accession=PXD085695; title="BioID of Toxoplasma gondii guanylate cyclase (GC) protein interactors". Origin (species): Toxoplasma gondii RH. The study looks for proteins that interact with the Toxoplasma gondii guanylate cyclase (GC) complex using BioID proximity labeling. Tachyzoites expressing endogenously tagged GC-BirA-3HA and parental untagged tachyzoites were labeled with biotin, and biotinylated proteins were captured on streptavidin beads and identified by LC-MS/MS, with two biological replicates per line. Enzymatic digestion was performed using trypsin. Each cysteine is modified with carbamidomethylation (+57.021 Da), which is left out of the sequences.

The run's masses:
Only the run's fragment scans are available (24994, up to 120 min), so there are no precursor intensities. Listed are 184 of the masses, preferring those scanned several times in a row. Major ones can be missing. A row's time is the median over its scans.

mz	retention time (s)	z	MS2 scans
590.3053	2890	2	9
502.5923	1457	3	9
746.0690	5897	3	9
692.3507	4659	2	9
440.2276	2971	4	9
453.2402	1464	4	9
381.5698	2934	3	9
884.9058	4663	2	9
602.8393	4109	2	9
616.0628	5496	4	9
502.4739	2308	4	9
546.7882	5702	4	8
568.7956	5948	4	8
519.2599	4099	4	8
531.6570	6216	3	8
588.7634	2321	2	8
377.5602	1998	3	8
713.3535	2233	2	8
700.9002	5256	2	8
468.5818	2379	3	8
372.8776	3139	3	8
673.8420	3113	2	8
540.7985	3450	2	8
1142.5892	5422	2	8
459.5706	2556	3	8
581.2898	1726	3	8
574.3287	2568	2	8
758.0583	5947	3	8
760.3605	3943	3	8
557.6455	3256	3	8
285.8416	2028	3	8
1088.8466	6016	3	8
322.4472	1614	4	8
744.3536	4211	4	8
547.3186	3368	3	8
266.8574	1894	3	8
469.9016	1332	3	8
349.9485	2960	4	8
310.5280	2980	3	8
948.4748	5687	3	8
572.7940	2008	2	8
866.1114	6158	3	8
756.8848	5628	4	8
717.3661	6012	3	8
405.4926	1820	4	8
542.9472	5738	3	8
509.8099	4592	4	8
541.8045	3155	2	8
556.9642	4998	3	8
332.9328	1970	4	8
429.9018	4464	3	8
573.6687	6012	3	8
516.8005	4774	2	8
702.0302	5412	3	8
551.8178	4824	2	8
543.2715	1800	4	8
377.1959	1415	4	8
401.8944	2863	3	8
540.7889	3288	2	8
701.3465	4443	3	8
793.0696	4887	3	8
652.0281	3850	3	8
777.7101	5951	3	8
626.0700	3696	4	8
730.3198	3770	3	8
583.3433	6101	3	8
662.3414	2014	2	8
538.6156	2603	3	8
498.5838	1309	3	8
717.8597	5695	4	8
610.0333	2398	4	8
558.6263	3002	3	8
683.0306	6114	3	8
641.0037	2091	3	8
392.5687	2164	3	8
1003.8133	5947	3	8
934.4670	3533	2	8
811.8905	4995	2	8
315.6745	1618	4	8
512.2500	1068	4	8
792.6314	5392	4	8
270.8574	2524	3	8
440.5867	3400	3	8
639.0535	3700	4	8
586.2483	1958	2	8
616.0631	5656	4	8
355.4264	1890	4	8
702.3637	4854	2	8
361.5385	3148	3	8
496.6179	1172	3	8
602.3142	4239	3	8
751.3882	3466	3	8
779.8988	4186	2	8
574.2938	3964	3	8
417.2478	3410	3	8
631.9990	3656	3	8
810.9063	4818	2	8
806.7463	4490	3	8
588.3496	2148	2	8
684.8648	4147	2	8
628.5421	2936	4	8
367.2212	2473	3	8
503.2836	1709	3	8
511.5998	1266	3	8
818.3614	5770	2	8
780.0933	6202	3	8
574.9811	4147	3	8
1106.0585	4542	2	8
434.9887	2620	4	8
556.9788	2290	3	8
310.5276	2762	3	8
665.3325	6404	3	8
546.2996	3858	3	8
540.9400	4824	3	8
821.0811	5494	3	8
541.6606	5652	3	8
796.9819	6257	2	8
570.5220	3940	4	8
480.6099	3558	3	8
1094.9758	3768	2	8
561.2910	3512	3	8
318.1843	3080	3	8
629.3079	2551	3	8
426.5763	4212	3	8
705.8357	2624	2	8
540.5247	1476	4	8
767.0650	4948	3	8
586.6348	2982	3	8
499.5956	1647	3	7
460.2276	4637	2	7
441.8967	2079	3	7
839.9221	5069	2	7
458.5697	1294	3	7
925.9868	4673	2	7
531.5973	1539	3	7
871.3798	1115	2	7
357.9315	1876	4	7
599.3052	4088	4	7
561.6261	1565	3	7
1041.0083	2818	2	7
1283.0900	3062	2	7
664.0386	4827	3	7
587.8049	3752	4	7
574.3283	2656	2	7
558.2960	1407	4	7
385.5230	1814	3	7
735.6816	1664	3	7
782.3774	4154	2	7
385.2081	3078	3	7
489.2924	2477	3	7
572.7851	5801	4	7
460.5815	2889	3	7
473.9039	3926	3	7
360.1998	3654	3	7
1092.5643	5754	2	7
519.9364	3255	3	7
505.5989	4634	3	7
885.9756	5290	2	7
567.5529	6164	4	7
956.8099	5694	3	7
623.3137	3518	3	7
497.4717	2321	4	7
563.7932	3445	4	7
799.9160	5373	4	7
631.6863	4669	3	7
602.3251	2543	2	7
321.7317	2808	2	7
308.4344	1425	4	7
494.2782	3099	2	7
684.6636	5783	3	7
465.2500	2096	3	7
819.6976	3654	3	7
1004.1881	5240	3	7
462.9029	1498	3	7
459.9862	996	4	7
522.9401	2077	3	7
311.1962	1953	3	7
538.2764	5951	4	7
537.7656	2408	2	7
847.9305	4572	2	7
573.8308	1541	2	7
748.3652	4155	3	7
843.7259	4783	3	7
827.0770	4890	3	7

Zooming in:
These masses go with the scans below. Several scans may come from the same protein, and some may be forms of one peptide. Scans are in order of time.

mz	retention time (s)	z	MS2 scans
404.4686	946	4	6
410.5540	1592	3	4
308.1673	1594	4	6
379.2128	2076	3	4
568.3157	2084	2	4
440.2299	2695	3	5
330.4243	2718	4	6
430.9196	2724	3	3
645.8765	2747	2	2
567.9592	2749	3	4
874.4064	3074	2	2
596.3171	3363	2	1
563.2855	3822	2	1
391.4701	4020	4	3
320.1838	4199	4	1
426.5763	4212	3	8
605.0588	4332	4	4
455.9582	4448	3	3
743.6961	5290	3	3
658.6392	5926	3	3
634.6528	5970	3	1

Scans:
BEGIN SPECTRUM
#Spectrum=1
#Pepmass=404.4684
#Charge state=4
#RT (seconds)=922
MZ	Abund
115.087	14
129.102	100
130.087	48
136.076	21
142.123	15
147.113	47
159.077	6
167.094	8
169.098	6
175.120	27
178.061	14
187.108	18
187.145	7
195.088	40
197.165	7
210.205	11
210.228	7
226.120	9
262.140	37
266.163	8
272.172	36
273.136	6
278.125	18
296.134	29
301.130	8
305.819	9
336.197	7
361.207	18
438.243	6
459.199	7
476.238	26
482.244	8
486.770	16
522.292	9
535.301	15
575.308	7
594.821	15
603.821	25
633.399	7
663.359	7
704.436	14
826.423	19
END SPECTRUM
Ions assigned: 129.10 [y1-H2O]; 130.09 [y1-NH3]; 136.08 [imm(Y)]; 147.11 [y1]; 187.15 [a2]; 266.16 [y2-H2O]; 278.13 [int(TGH-H2O)]; 296.13 [int(TGH)]; 438.24 [y4]; 459.20 [int(TGHY)]; 486.77 [y9^2+]; 522.29 [y10^2+]; 535.30 [y5]; 594.82 [y11-H2O^2+]; 603.82 [y11^2+]; 663.36 [y12-H2O^2+]
Suggested sequence: LTGHYAPRPSPGPHK, 90%
Protein: 40S ribosomal protein S4 (TgIb.0120c, A0ABF7PGW4)

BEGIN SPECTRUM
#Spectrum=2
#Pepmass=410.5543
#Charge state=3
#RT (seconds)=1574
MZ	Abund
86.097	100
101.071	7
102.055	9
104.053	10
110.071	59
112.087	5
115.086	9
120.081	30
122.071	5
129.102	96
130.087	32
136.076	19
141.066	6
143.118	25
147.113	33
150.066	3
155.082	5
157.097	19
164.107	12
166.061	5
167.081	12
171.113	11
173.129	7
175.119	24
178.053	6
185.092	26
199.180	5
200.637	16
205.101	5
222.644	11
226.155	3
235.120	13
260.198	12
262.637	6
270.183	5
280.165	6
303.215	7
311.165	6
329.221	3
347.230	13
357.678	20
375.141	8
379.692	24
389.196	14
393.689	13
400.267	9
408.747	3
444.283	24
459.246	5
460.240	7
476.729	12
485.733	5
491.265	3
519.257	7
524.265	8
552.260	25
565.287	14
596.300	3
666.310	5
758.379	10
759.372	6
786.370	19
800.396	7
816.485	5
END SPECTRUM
Ions assigned: 86.10 [imm(L/I)]; 104.05 [imm(M)]; 110.07 [imm(H)]; 112.09 [imm(R-NH3)]; 129.10 [y1-H2O]; 130.09 [y1-NH3]; 136.08 [imm(Y)]; 147.11 [y1]; 157.10 [int(PS-CO)]; 167.08 [int(PS-H2O)]; 185.09 [int(PS)]; 205.10 [a2]; 222.64 [y4^2+]; 235.12 [int(PH)]; 260.20 [y2]; 329.22 [y3-H2O]; 347.23 [y3]; 389.20 [b3]; 393.69 [b6^2+]; 444.28 [y4]; 476.73 [b8-H2O^2+]; 485.73 [b8^2+]; 524.27 [a4]; 552.26 [b4]; 758.38 [a6]; 786.37 [b6]
Suggested sequence: TMRYPHPSIK, 99%
Protein: 40S ribosomal protein S4 (TgIb.0120c, A0ABF7PGW4)

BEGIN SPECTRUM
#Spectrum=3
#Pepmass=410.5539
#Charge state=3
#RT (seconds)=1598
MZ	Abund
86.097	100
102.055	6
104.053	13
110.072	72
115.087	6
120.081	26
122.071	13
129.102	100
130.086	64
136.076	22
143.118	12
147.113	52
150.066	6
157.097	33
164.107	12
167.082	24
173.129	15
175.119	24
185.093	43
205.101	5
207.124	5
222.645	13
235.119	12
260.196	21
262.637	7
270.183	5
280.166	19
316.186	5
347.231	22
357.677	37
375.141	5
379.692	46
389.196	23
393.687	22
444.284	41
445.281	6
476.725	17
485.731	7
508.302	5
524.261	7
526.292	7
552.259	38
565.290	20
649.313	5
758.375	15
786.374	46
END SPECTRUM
Same precursor as scan 2 and at about the same time. Shared peaks include scan 2's b6, b6^2+, b8^2+, y1, y2, y3, y4 and y4^2+.
Ions assigned: 86.10 [imm(L/I)]; 104.05 [imm(M)]; 110.07 [imm(H)]; 129.10 [y1-H2O]; 130.09 [y1-NH3]; 136.08 [imm(Y)]; 147.11 [y1]; 157.10 [int(PS-CO)]; 167.08 [int(PS-H2O)]; 185.09 [int(PS)]; 205.10 [a2]; 207.12 [int(PH-CO)]; 222.65 [y4^2+]; 235.12 [int(PH)]; 260.20 [y2]; 347.23 [y3]; 389.20 [b3]; 393.69 [b6^2+]; 444.28 [y4]; 476.73 [b8-H2O^2+]; 485.73 [b8^2+]; 552.26 [b4]; 649.31 [b5]; 758.38 [a6]; 786.37 [b6]
Suggested sequence: TMRYPHPSIK, 99%
Protein: 40S ribosomal protein S4 (TgIb.0120c, A0ABF7PGW4)

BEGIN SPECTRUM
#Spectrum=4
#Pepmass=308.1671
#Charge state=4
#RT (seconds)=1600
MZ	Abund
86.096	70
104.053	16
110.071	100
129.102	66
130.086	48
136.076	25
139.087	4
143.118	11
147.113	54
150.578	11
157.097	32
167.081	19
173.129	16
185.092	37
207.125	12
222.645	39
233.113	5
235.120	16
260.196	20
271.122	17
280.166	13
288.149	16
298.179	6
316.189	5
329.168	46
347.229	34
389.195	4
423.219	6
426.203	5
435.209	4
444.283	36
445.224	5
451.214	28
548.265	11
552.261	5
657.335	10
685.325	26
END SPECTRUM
The same neutral mass as scan 3, at another charge and at about the same time. The peaks in common include that scan's b3, b4, y1, y2, y3, y4 and y4^2+.
Ions assigned: 86.10 [imm(L/I)]; 104.05 [imm(M)]; 110.07 [imm(H)]; 129.10 [y1-H2O]; 130.09 [y1-NH3]; 136.08 [imm(Y)]; 147.11 [y1]; 157.10 [int(PS-CO)]; 167.08 [int(PS-H2O)]; 185.09 [int(PS)]; 207.13 [int(PH-CO)]; 222.65 [y4^2+]; 235.12 [int(PH)]; 260.20 [y2]; 280.17 [int(PSI-H2O)]; 288.15 [int(MR)]; 298.18 [int(PSI)]; 347.23 [y3]; 389.20 [b3]; 444.28 [y4]; 451.21 [int(MRY)]; 548.27 [int(MRYP)]; 552.26 [b4]
Suggested sequence: TMRYPHPSIK, 99%
Protein: 40S ribosomal protein S4 (TgIb.0120c, A0ABF7PGW4)

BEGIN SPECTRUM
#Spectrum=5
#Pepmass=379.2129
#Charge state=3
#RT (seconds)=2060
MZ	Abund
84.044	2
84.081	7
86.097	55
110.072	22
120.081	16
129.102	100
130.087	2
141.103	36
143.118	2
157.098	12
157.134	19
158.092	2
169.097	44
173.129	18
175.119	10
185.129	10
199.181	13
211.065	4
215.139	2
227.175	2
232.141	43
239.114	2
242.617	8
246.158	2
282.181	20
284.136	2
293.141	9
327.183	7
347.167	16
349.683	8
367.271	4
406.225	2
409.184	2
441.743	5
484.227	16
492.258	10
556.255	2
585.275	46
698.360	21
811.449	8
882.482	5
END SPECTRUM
Ions assigned: 86.10 [imm(L/I)]; 110.07 [imm(H)]; 129.10 [a2]; 141.10 [int(PA-CO)]; 157.10 [b2]; 157.13 [int(AL-CO)]; 158.09 [y1-NH3]; 169.10 [int(PA)]; 175.12 [y1]; 185.13 [int(AL)]; 199.18 [int(LI-CO)]; 215.14 [int(IT)]; 227.18 [int(LI)]; 232.14 [y2]; 239.11 [int(TH)]; 242.62 [y4^2+]; 282.18 [int(PAL)]; 284.14 [y5-H2O^2+]; 293.14 [y5^2+]; 327.18 [y9^3+]; 347.17 [y3]; 349.68 [y6^2+]; 406.23 [y7^2+]; 441.74 [y8^2+]; 484.23 [y4]; 585.28 [y5]; 698.36 [y6]; 811.45 [y7]; 882.48 [y8]
Suggested sequence: GVPALITHDGR, 99%
Protein: 40S ribosomal protein S4 (TgIb.0120c, A0ABF7PGW4)

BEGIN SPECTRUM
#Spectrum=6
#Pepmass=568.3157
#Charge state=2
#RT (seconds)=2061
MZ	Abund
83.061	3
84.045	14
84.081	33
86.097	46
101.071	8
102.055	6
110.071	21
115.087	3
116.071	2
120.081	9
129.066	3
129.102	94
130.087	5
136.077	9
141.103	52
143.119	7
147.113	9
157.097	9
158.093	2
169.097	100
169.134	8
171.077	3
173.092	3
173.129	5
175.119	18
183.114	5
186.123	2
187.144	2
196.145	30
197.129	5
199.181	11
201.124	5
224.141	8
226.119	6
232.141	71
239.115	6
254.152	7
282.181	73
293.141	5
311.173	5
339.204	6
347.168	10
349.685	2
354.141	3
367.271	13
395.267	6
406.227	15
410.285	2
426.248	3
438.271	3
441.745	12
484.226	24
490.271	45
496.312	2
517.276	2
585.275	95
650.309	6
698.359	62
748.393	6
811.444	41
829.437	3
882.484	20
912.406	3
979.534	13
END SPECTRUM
The same neutral mass as scan 5, in a different charge state and at about the same time. The peaks in common include that scan's y5, y5^2+, y6, y6^2+, y7, y7^2+, y8 and y8^2+.
Ions assigned: 86.10 [imm(L/I)]; 110.07 [imm(H)]; 129.10 [a2]; 141.10 [int(PA-CO)]; 157.10 [b2]; 158.09 [y1-NH3]; 169.10 [int(PA)]; 169.13 [int(VP-CO)]; 175.12 [y1]; 197.13 [int(VP)]; 232.14 [y2]; 239.12 [int(TH)]; 254.15 [b3]; 282.18 [int(PAL)]; 293.14 [y5^2+]; 347.17 [y3]; 349.69 [y6^2+]; 354.14 [int(THD)]; 395.27 [int(PALI)]; 406.23 [y7^2+]; 438.27 [b5]; 441.75 [y8^2+]; 484.23 [y4]; 490.27 [y9^2+]; 496.31 [int(PALIT)]; 585.28 [y5]; 698.36 [y6]; 811.44 [y7]; 882.48 [y8]; 979.53 [y9]
Suggested sequence: GVPALITHDGR, 99%
Protein: 40S ribosomal protein S4 (TgIb.0120c, A0ABF7PGW4)

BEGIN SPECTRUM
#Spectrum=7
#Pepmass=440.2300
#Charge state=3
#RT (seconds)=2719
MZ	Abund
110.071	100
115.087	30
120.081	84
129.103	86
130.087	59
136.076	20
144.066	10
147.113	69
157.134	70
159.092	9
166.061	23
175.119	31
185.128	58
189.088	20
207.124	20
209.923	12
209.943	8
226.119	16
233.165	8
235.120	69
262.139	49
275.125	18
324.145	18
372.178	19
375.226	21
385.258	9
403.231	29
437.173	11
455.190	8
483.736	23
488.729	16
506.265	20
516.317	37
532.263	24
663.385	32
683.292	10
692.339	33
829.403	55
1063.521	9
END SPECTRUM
Ions assigned: 110.07 [imm(H)]; 129.10 [y1-H2O]; 130.09 [y1-NH3]; 147.11 [y1]; 157.13 [a2]; 159.09 [imm(W)]; 185.13 [b2]; 207.12 [int(PH-CO)]; 235.12 [int(PH)]; 262.14 [y2]; 275.13 [int(HH)]; 324.15 [int(HW)]; 372.18 [int(PHH)]; 375.23 [y3]; 455.19 [int(HWM)]; 483.74 [y7^2+]; 506.27 [y4]; 532.26 [y8^2+]; 692.34 [y5]; 829.40 [y6]; 1063.52 [y8]
Suggested sequence: IAAPHHWMLDK, 99%
Protein: 40S ribosomal protein S4 (TgIb.0120c, A0ABF7PGW4)

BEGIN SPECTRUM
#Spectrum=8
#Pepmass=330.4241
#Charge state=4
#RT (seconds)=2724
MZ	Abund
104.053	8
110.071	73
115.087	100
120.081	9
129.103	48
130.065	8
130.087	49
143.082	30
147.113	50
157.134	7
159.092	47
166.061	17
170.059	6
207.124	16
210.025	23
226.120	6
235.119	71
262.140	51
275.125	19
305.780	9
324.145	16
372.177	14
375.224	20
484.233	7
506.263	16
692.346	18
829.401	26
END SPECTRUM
Same neutral mass as scan 7, in a different charge state and at about the same time. The peaks in common include scan 7's y1, y2, y3, y4, y5 and y6.
Ions assigned: 104.05 [imm(M)]; 110.07 [imm(H)]; 115.09 [int(AA-CO)]; 129.10 [y1-H2O]; 130.09 [y1-NH3]; 143.08 [int(AA)]; 147.11 [y1]; 157.13 [a2]; 159.09 [imm(W)]; 207.12 [int(PH-CO)]; 235.12 [int(PH)]; 262.14 [y2]; 275.13 [int(HH)]; 324.15 [int(HW)]; 372.18 [int(PHH)]; 375.22 [y3]; 506.26 [y4]; 692.35 [y5]; 829.40 [y6]
Suggested sequence: IAAPHHWMLDK, 99%
Protein: 40S ribosomal protein S4 (TgIb.0120c, A0ABF7PGW4)

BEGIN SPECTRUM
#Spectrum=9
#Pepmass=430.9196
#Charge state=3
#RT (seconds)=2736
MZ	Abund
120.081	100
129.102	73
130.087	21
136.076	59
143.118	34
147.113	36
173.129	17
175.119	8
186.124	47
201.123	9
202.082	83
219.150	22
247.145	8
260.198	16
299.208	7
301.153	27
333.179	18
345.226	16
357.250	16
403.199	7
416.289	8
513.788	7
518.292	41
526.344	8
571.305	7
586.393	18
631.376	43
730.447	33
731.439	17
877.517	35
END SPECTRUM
Ions assigned: 120.08 [imm(F)]; 129.10 [y1-H2O]; 130.09 [y1-NH3]; 147.11 [y1]; 173.13 [a2]; 186.12 [int(GK)]; 201.12 [b2]; 202.08 [int(SN)]; 219.15 [int(VF-CO)]; 247.15 [int(VF)]; 299.21 [int(IGK)]; 301.15 [int(SNV)]; 333.18 [y3]; 518.29 [y5]; 631.38 [y6]; 730.45 [y7]; 877.52 [y8]
Suggested sequence: ISNVFVIGKGEK, 99%
Protein: 40S ribosomal protein S4 (TgIb.0120c, A0ABF7PGW4)

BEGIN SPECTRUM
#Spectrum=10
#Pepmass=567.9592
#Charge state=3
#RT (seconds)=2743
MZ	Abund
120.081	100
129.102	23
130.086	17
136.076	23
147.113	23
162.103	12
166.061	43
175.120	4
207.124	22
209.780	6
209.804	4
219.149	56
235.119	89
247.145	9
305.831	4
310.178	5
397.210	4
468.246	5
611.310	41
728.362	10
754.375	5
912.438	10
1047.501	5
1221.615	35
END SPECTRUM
Ions assigned: 120.08 [imm(F)]; 129.10 [y1-H2O]; 130.09 [y1-NH3]; 136.08 [imm(Y)]; 147.11 [y1]; 207.12 [int(PH-CO)]; 219.15 [a2]; 235.12 [int(PH)]; 247.15 [b2]; 310.18 [y2]; 397.21 [y3]; 468.25 [y4]; 611.31 [y10^2+]; 728.36 [y12^2+]; 754.38 [int(PIREEE)]; 1221.62 [y10]
Suggested sequence: FVPHPIREEEASYK, 90%
Protein: 40S ribosomal protein S4 (TgIb.0120c, A0ABF7PGW4)

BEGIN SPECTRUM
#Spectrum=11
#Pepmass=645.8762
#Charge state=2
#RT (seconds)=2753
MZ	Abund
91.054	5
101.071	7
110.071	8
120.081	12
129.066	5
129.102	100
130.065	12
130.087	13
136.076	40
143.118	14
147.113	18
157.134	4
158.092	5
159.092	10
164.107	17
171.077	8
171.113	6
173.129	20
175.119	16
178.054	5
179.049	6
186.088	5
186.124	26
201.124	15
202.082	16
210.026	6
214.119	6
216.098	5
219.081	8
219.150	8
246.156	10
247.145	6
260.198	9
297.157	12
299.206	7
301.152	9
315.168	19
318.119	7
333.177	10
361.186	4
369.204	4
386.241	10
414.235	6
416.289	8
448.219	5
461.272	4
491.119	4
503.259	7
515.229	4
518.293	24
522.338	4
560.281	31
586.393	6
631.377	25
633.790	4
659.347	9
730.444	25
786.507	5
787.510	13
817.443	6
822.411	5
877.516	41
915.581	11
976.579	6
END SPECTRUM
The same neutral mass as scan 9, at another charge and at about the same time. The peaks in common include scan 9's b2, y1, y3, y5, y6, y7 and y8.
Ions assigned: 120.08 [imm(F)]; 129.10 [y1-H2O]; 130.09 [y1-NH3]; 147.11 [y1]; 173.13 [a2]; 201.12 [b2]; 297.16 [b3-H2O]; 299.21 [int(IGK)]; 301.15 [int(SNV)]; 315.17 [b3]; 333.18 [y3]; 361.19 [int(NVF)]; 386.24 [a4]; 414.24 [b4]; 448.22 [int(SNVF)]; 461.27 [y4]; 518.29 [y5]; 631.38 [y6]; 730.44 [y7]; 877.52 [y8]; 976.58 [y9]
Suggested sequence: ISNVFVIGKGEK, 99%
Protein: 40S ribosomal protein S4 (TgIb.0120c, A0ABF7PGW4)

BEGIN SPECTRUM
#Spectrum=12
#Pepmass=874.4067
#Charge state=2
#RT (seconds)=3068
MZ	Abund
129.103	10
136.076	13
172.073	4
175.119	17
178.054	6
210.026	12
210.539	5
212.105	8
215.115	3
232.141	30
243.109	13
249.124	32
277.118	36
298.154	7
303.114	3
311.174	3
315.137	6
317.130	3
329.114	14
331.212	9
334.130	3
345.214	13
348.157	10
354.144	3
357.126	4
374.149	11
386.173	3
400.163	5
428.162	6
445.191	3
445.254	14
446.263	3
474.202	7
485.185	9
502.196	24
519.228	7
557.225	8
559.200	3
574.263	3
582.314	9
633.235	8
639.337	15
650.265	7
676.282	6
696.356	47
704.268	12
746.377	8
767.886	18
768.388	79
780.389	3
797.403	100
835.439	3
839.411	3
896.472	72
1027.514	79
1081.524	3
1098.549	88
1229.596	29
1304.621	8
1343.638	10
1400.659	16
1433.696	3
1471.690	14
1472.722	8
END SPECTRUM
Ions assigned: 172.07 [int(GN)]; 175.12 [y1]; 215.12 [y2-NH3]; 232.14 [y2]; 243.11 [int(AGN)]; 249.12 [a2]; 277.12 [b2]; 303.11 [int(GNM)]; 317.13 [int(NMA)]; 331.21 [y3]; 334.13 [int(MAM)]; 348.16 [b3]; 374.15 [int(AGNM)]; 445.25 [y4]; 502.20 [b5-NH3]; 519.23 [b5]; 582.31 [y5]; 633.24 [b6-NH3]; 639.34 [y6]; 650.27 [b6]; 696.36 [y7]; 704.27 [b7-NH3]; 780.39 [y8-NH3]; 797.40 [y8]; 896.47 [y9]; 1027.51 [y10]; 1081.52 [y11-NH3]; 1098.55 [y11]; 1229.60 [y12]; 1343.64 [y13]; 1400.66 [y14]; 1471.69 [y15]
Suggested sequence: FEAGNMAMVTGGHNVGR, 99%
Protein: 40S ribosomal protein S4 (TgIb.0120c, A0ABF7PGW4)

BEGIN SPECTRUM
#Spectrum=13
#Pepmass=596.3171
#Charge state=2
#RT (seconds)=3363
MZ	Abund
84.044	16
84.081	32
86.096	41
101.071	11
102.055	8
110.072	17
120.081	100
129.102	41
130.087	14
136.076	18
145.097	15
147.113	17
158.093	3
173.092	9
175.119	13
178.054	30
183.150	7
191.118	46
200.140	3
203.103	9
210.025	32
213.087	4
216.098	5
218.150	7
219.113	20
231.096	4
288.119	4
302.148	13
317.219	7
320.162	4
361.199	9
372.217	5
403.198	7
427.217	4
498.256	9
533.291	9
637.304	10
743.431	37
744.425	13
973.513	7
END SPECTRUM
Ions assigned: 84.04 [imm(E-H2O)]; 84.08 [imm(K-NH3)]; 86.10 [imm(L/I)]; 102.06 [imm(E)]; 120.08 [imm(F)]; 129.10 [y1-H2O]; 130.09 [y1-NH3]; 147.11 [y1]; 191.12 [a2]; 203.10 [int(TE-CO)]; 213.09 [int(TE-H2O)]; 219.11 [b2]; 231.10 [int(TE)]; 288.12 [int(SEA)]; 302.15 [b3-H2O]; 317.22 [y3]; 320.16 [b3]; 372.22 [y7^2+]; 427.22 [int(EPLS)]; 498.26 [int(PLSEA)]; 533.29 [y5]; 743.43 [y7]; 973.51 [y9]
Suggested sequence: AFTEPLSEAVK, 98%
Protein: DNA mismatch repair protein, putative (BN1205_073500, B9QB13)

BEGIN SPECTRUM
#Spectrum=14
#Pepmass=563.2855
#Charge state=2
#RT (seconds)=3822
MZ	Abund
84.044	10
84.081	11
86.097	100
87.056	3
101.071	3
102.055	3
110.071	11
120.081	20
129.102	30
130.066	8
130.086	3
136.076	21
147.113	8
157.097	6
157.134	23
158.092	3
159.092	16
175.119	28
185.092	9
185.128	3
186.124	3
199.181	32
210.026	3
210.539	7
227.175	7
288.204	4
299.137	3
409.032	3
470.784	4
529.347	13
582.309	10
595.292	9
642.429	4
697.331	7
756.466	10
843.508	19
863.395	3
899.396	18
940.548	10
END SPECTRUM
Ions assigned: 86.10 [imm(L/I)]; 136.08 [imm(Y)]; 158.09 [y1-NH3]; 175.12 [y1]; 199.18 [a2]; 227.18 [b2]; 288.20 [y2]; 582.31 [y4]; 697.33 [y5]; 899.40 [y7]
Suggested sequence: LLSDDMYIR, 99%
Protein: DNA mismatch repair protein, putative (BN1205_073500, B9QB13)

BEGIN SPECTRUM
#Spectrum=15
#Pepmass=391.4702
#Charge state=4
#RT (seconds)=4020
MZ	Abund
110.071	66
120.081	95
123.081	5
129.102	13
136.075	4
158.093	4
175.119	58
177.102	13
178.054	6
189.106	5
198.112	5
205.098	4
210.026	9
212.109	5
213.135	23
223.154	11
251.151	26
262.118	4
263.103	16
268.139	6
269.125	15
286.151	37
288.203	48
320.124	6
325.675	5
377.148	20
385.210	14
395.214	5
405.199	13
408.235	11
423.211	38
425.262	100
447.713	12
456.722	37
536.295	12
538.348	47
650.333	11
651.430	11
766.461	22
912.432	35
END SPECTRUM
Ions assigned: 110.07 [imm(H)]; 120.08 [imm(F)]; 158.09 [y1-NH3]; 175.12 [y1]; 177.10 [int(GF-CO)]; 205.10 [int(GF)]; 212.11 [b3^2+]; 213.14 [y3^2+]; 223.15 [int(HL-CO)]; 251.15 [int(HL)]; 262.12 [int(GGF)]; 263.10 [int(FD)]; 268.14 [b2-H2O]; 269.13 [b2-NH3]; 286.15 [b2]; 288.20 [y2]; 320.12 [int(GFD)]; 325.68 [b6^2+]; 377.15 [int(GGFD)]; 395.21 [a3]; 405.20 [b3-H2O]; 408.24 [y3-NH3]; 423.21 [b3]; 425.26 [y3]; 447.71 [b8-H2O^2+]; 456.72 [b8^2+]; 536.30 [b4]; 538.35 [y4]; 650.33 [b6]; 651.43 [y5]; 766.46 [y6]; 912.43 [b8]
Suggested sequence: ERHLGGFDIIHLR, 99%
Protein: 40S ribosomal protein S4 (TgIb.0120c, A0ABF7PGW4)

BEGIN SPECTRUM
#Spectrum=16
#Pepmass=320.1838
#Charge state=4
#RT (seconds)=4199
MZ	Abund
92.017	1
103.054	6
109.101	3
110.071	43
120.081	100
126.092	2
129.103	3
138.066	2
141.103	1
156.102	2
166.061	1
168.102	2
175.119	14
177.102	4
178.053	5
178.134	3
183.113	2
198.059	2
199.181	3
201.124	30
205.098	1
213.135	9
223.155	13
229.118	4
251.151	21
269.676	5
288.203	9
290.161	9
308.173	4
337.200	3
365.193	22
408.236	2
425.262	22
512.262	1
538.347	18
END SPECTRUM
Compared with scan 15, the neutral mass is about 285.15 Da lighter. Shared peaks include scan 15's y1, y2, y3, y3^2+ and y4. Shifted by that mass: scan 15's b4 to 251.15 (b2 here), b6 to 365.19 (b4 here).
Ions assigned: 110.07 [imm(H)]; 120.08 [imm(F)]; 175.12 [y1]; 177.10 [int(GF-CO)]; 201.12 [int(DI-CO)]; 205.10 [int(GF)]; 213.14 [y3^2+]; 223.16 [a2]; 229.12 [int(DI)]; 251.15 [b2]; 269.68 [y4^2+]; 288.20 [y2]; 290.16 [b3-H2O]; 308.17 [b3]; 337.20 [a4]; 365.19 [b4]; 408.24 [y3-NH3]; 425.26 [y3]; 512.26 [b5]; 538.35 [y4]
Suggested sequence: HLGGFDIIHLR, 99%
Protein: 40S ribosomal protein S4 (TgIb.0120c, A0ABF7PGW4)

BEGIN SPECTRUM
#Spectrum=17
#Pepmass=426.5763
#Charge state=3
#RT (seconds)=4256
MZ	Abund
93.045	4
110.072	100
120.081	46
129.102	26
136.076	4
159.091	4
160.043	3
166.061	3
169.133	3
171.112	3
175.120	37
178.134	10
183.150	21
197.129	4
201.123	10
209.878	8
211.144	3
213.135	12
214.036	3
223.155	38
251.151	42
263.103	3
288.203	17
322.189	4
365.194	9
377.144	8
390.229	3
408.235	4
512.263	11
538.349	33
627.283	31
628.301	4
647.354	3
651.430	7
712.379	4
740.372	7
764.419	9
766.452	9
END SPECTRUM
The same neutral mass as scan 16, in a different charge state. Shared peaks include that scan's b2, b4, b5, y1, y2, y3^2+ and y4.
Ions assigned: 110.07 [imm(H)]; 120.08 [imm(F)]; 171.11 [int(LG)]; 175.12 [y1]; 213.14 [y3^2+]; 223.16 [a2]; 251.15 [b2]; 263.10 [int(FD)]; 288.20 [y2]; 365.19 [b4]; 377.14 [int(GGFD)]; 408.24 [y3-NH3]; 512.26 [b5]; 538.35 [y4]; 627.28 [b6]; 651.43 [y5]; 712.38 [a7]; 740.37 [b7]; 766.45 [y6]
Suggested sequence: HLGGFDIIHLR, 99%
Protein: 40S ribosomal protein S4 (TgIb.0120c, A0ABF7PGW4)

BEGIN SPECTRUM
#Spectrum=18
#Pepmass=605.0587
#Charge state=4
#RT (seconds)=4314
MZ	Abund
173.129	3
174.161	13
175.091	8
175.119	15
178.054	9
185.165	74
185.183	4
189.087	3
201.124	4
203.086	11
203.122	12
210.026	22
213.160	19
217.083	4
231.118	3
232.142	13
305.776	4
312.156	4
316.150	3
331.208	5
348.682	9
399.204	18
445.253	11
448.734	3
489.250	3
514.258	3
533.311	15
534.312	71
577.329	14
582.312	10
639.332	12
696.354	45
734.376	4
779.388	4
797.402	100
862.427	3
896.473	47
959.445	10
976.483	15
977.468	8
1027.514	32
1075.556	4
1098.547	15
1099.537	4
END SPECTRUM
Compared with scan 12, the neutral mass is about 669.41 Da heavier. Shared peaks include that scan's y4, y5, y6, y7, y8, y9, y10 and y11.
Ions assigned: 173.13 [int(VT-CO)]; 175.09 [int(MA-CO)]; 175.12 [y1]; 185.17 [a2]; 189.09 [int(DT-CO)]; 201.12 [int(VT)]; 203.09 [int(MA)]; 203.12 [int(MV-CO)]; 213.16 [b2]; 217.08 [int(DT)]; 231.12 [int(MV)]; 232.14 [y2]; 316.15 [int(VDT)]; 331.21 [y3]; 348.68 [y7^2+]; 399.20 [y8^2+]; 445.25 [y4]; 448.73 [y9^2+]; 514.26 [y10^2+]; 582.31 [y5]; 639.33 [y6]; 696.35 [y7]; 779.39 [y8-H2O]; 797.40 [y8]; 896.47 [y9]; 1027.51 [y10]; 1098.55 [y11]
Suggested sequence: IVDTLKFEAGNMAMVTGGHNVGR, 99%
Protein: 40S ribosomal protein S4 (TgIb.0120c, A0ABF7PGW4)

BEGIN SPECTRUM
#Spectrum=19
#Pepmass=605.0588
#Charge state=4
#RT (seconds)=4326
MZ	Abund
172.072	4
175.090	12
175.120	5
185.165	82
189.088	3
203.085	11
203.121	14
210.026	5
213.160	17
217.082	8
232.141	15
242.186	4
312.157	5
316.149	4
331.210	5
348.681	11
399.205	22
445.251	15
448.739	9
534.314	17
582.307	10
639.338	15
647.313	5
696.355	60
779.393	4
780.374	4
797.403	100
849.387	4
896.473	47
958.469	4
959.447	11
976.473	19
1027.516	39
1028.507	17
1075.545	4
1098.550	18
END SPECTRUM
Same precursor as scan 18 and at about the same time. Recurring here: scan 18's y7, y7^2+, y8, y8^2+, y9, y9^2+, y10 and y11.
Ions assigned: 172.07 [int(GN)]; 175.09 [int(MA-CO)]; 175.12 [y1]; 185.17 [a2]; 189.09 [int(DT-CO)]; 203.09 [int(MA)]; 213.16 [b2]; 217.08 [int(DT)]; 232.14 [y2]; 242.19 [int(LK)]; 316.15 [int(VDT)]; 331.21 [y3]; 348.68 [y7^2+]; 399.21 [y8^2+]; 445.25 [y4]; 448.74 [y9^2+]; 582.31 [y5]; 639.34 [y6]; 696.36 [y7]; 779.39 [y8-H2O]; 780.37 [y8-NH3]; 797.40 [y8]; 896.47 [y9]; 1027.52 [y10]; 1098.55 [y11]
Suggested sequence: IVDTLKFEAGNMAMVTGGHNVGR, 99%
Protein: 40S ribosomal protein S4 (TgIb.0120c, A0ABF7PGW4)

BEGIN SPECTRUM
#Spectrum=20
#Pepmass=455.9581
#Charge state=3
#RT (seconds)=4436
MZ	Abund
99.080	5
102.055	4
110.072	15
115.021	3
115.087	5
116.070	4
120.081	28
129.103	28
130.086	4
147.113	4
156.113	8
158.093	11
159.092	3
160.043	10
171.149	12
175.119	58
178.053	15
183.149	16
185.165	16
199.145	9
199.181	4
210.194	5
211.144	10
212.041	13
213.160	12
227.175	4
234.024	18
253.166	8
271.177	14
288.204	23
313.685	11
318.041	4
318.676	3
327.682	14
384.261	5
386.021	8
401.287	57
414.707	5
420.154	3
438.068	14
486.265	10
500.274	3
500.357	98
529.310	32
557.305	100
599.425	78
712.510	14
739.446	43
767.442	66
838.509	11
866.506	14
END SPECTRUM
Ions assigned: 102.06 [imm(E)]; 158.09 [y1-NH3]; 171.15 [int(VV-CO)]; 175.12 [y1]; 183.15 [int(PL-CO)]; 185.17 [int(LV-CO)]; 199.15 [int(VV)]; 199.18 [int(LL-CO)]; 211.14 [int(PL)]; 213.16 [int(LV)]; 227.18 [int(LL)]; 253.17 [b2-NH3]; 271.18 [y2-NH3]; 288.20 [y2]; 318.68 [b6-H2O^2+]; 327.68 [b6^2+]; 384.26 [y3-NH3]; 401.29 [y3]; 486.27 [b4]; 500.36 [y4]; 529.31 [a5]; 557.31 [b5]; 599.43 [y5]; 712.51 [y6]; 739.45 [a7]; 767.44 [b7]; 838.51 [a8]; 866.51 [b8]
Suggested sequence: LRESAPLVVLLR, 99%
Protein: 40S ribosomal protein S4 (TgIb.0120c, A0ABF7PGW4)

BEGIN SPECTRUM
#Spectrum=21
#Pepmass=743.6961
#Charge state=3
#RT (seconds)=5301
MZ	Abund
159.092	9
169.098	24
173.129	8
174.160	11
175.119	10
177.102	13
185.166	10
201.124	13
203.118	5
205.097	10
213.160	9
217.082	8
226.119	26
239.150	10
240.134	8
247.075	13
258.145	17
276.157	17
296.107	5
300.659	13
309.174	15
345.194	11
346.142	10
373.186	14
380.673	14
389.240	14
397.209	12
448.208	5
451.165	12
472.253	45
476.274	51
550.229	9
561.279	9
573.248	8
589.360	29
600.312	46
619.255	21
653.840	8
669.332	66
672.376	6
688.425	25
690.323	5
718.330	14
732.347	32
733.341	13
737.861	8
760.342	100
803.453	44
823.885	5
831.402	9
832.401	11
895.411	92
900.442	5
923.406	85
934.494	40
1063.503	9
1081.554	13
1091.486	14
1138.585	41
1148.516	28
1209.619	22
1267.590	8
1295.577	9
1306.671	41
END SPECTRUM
Ions assigned: 169.10 [int(PA)]; 173.13 [int(IS-CO)]; 177.10 [int(GF-CO)]; 185.17 [int(VI-CO)]; 201.12 [int(IS)]; 205.10 [int(GF)]; 213.16 [int(VI)]; 217.08 [int(TD)]; 226.12 [int(PAG)]; 239.15 [b2-NH3]; 247.08 [int(MD)]; 258.15 [y2-H2O]; 276.16 [y2]; 300.66 [b5^2+]; 346.14 [int(MDV)]; 373.19 [int(RTD)]; 380.67 [b6^2+]; 389.24 [y3]; 451.17 [int(GFMD)]; 472.25 [b4]; 476.27 [y4]; 561.28 [y10-NH3^2+]; 589.36 [y5]; 600.31 [b5]; 619.26 [int(PAGFMD)]; 653.84 [y12^2+]; 688.43 [y6]; 732.35 [a6]; 760.34 [b6]; 803.45 [y7]; 895.41 [a7]; 923.41 [b7]; 934.49 [y8]; 1063.50 [a9]; 1081.55 [y9]; 1091.49 [b9]; 1138.59 [y10]; 1148.52 [b10]; 1209.62 [y11]; 1267.59 [a11]; 1295.58 [b11]; 1306.67 [y12]
Suggested sequence: VRTDQCYPAGFMDVISIEK, 99%
Protein: 40S ribosomal protein S4 (TgIb.0120c, A0ABF7PGW4)

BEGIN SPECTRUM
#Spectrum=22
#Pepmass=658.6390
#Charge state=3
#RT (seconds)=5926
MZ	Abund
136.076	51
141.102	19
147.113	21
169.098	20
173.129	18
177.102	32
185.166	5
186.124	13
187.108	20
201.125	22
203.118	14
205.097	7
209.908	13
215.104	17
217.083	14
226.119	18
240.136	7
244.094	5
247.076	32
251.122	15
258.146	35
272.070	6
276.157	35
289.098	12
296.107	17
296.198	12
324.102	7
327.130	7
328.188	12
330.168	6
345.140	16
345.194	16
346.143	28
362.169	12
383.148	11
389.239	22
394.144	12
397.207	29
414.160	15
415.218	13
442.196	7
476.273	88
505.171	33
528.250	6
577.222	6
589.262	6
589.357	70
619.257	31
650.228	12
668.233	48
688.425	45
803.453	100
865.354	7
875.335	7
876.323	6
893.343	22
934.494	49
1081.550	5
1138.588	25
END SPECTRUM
Relative to scan 21, the neutral mass is about 255.17 Da lighter. Shared peaks include that scan's y3, y4, y5, y6, y7, y8, y9 and y10. Moved by the same mass: that scan's b4 to 217.08 (b2 here), b5 to 345.14 (b3 here), b6 to 505.17 (b4 here), b7 to 668.23 (b5 here), b10 to 893.34 (b8 here).
Ions assigned: 136.08 [imm(Y)]; 141.10 [int(PA-CO)]; 147.11 [y1]; 169.10 [int(PA)]; 173.13 [int(IS-CO)]; 177.10 [int(GF-CO)]; 187.11 [int(DV-CO)]; 201.13 [int(IS)]; 205.10 [int(GF)]; 215.10 [int(DV)]; 217.08 [b2]; 226.12 [int(PAG)]; 244.09 [int(DQ)]; 247.08 [int(MD)]; 258.15 [y2-H2O]; 276.16 [y2]; 289.10 [int(QC)]; 296.11 [int(CY-CO)]; 324.10 [int(CY)]; 327.13 [b3-H2O]; 328.19 [int(DVI)]; 330.17 [int(SIE)]; 345.14 [b3]; 346.14 [int(MDV)]; 389.24 [y3]; 394.14 [int(FMD)]; 415.22 [int(DVIS)]; 476.27 [y4]; 505.17 [b4]; 589.36 [y5]; 619.26 [int(PAGFMD)]; 650.23 [b5-H2O]; 668.23 [b5]; 688.43 [y6]; 803.45 [y7]; 865.35 [a8]; 875.34 [b8-H2O]; 876.32 [b8-NH3]; 893.34 [b8]; 934.49 [y8]; 1081.55 [y9]; 1138.59 [y10]
Suggested sequence: TDQCYPAGFMDVISIEK, 99%
Protein: 40S ribosomal protein S4 (TgIb.0120c, A0ABF7PGW4)

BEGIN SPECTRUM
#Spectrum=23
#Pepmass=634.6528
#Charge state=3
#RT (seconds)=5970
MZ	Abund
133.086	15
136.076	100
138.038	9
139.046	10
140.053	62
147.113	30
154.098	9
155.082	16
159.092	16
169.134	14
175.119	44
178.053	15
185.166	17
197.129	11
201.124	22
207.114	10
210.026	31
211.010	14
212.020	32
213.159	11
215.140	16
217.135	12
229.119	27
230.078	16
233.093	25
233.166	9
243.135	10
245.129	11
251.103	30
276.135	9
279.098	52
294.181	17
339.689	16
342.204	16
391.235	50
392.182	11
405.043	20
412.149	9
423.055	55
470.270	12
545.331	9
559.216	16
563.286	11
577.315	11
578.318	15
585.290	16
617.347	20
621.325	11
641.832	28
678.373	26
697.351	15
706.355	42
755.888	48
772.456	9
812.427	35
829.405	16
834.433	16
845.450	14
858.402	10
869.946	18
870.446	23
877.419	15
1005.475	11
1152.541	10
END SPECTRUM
Ions assigned: 136.08 [imm(Y)]; 175.12 [y1]; 251.10 [a2]; 279.10 [b2]; 339.69 [y5^2+]; 342.20 [int(IVE)]; 392.18 [b3]; 585.29 [y9^2+]; 641.83 [y10^2+]; 678.37 [y5]; 697.35 [y11-H2O^2+]; 706.36 [y11^2+]; 755.89 [y12^2+]; 812.43 [y13^2+]; 869.95 [y14^2+]; 870.45 [y14^2+ isotope]; 877.42 [y7-NH3]; 1005.48 [y8-NH3]; 1152.54 [y9-NH3]
Suggested sequence: YDIVELFQTDEAFRR, 99%
Protein: DNA mismatch repair protein, putative (BN1205_073500, B9QB13)

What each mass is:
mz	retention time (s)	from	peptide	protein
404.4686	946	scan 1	LTGHYAPRPSPGPHK	40S ribosomal protein S4 (A0ABF7PGW4)
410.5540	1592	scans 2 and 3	TMRYPHPSIK	40S ribosomal protein S4 (A0ABF7PGW4)
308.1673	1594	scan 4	TMRYPHPSIK	40S ribosomal protein S4 (A0ABF7PGW4)
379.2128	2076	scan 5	GVPALITHDGR	40S ribosomal protein S4 (A0ABF7PGW4)
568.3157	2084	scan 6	GVPALITHDGR	40S ribosomal protein S4 (A0ABF7PGW4)
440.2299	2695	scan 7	IAAPHHWMLDK	40S ribosomal protein S4 (A0ABF7PGW4)
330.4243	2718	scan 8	IAAPHHWMLDK	40S ribosomal protein S4 (A0ABF7PGW4)
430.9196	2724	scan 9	ISNVFVIGKGEK	40S ribosomal protein S4 (A0ABF7PGW4)
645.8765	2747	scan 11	ISNVFVIGKGEK	40S ribosomal protein S4 (A0ABF7PGW4)
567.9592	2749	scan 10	FVPHPIREEEASYK	40S ribosomal protein S4 (A0ABF7PGW4)
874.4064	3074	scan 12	FEAGNMAMVTGGHNVGR	40S ribosomal protein S4 (A0ABF7PGW4)
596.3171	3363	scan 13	AFTEPLSEAVK	DNA mismatch repair protein, putative (B9QB13)
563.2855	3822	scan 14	LLSDDMYIR	DNA mismatch repair protein, putative (B9QB13)
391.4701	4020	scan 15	ERHLGGFDIIHLR	40S ribosomal protein S4 (A0ABF7PGW4)
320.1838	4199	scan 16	HLGGFDIIHLR	40S ribosomal protein S4 (A0ABF7PGW4)
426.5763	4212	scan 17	HLGGFDIIHLR	40S ribosomal protein S4 (A0ABF7PGW4)
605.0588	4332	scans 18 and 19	IVDTLKFEAGNMAMVTGGHNVGR	40S ribosomal protein S4 (A0ABF7PGW4)
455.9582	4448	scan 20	LRESAPLVVLLR	40S ribosomal protein S4 (A0ABF7PGW4)
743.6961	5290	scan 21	VRTDQCYPAGFMDVISIEK	40S ribosomal protein S4 (A0ABF7PGW4)
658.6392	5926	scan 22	TDQCYPAGFMDVISIEK	40S ribosomal protein S4 (A0ABF7PGW4)
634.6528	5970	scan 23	YDIVELFQTDEAFRR	DNA mismatch repair protein, putative (B9QB13)

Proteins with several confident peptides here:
- Scans 1, 2, 3, 4, 5, 6, 7, 8, 9, 10, 11, 12, 15, 16, 17, 18, 19, 20, 21 and 22: 13 peptides of 40S ribosomal protein S4 (TgIb.0120c, A0ABF7PGW4). These scans cover residues 12-49, 76-94, 109-122, 135-155, 169-191, 199-211 and 222-233 of its 263 residues.
- Scans 13, 14 and 23: 3 peptides of DNA mismatch repair protein, putative (BN1205_073500, B9QB13). These scans cover residues 174-182, 284-298 and 383-393 of its 936 residues.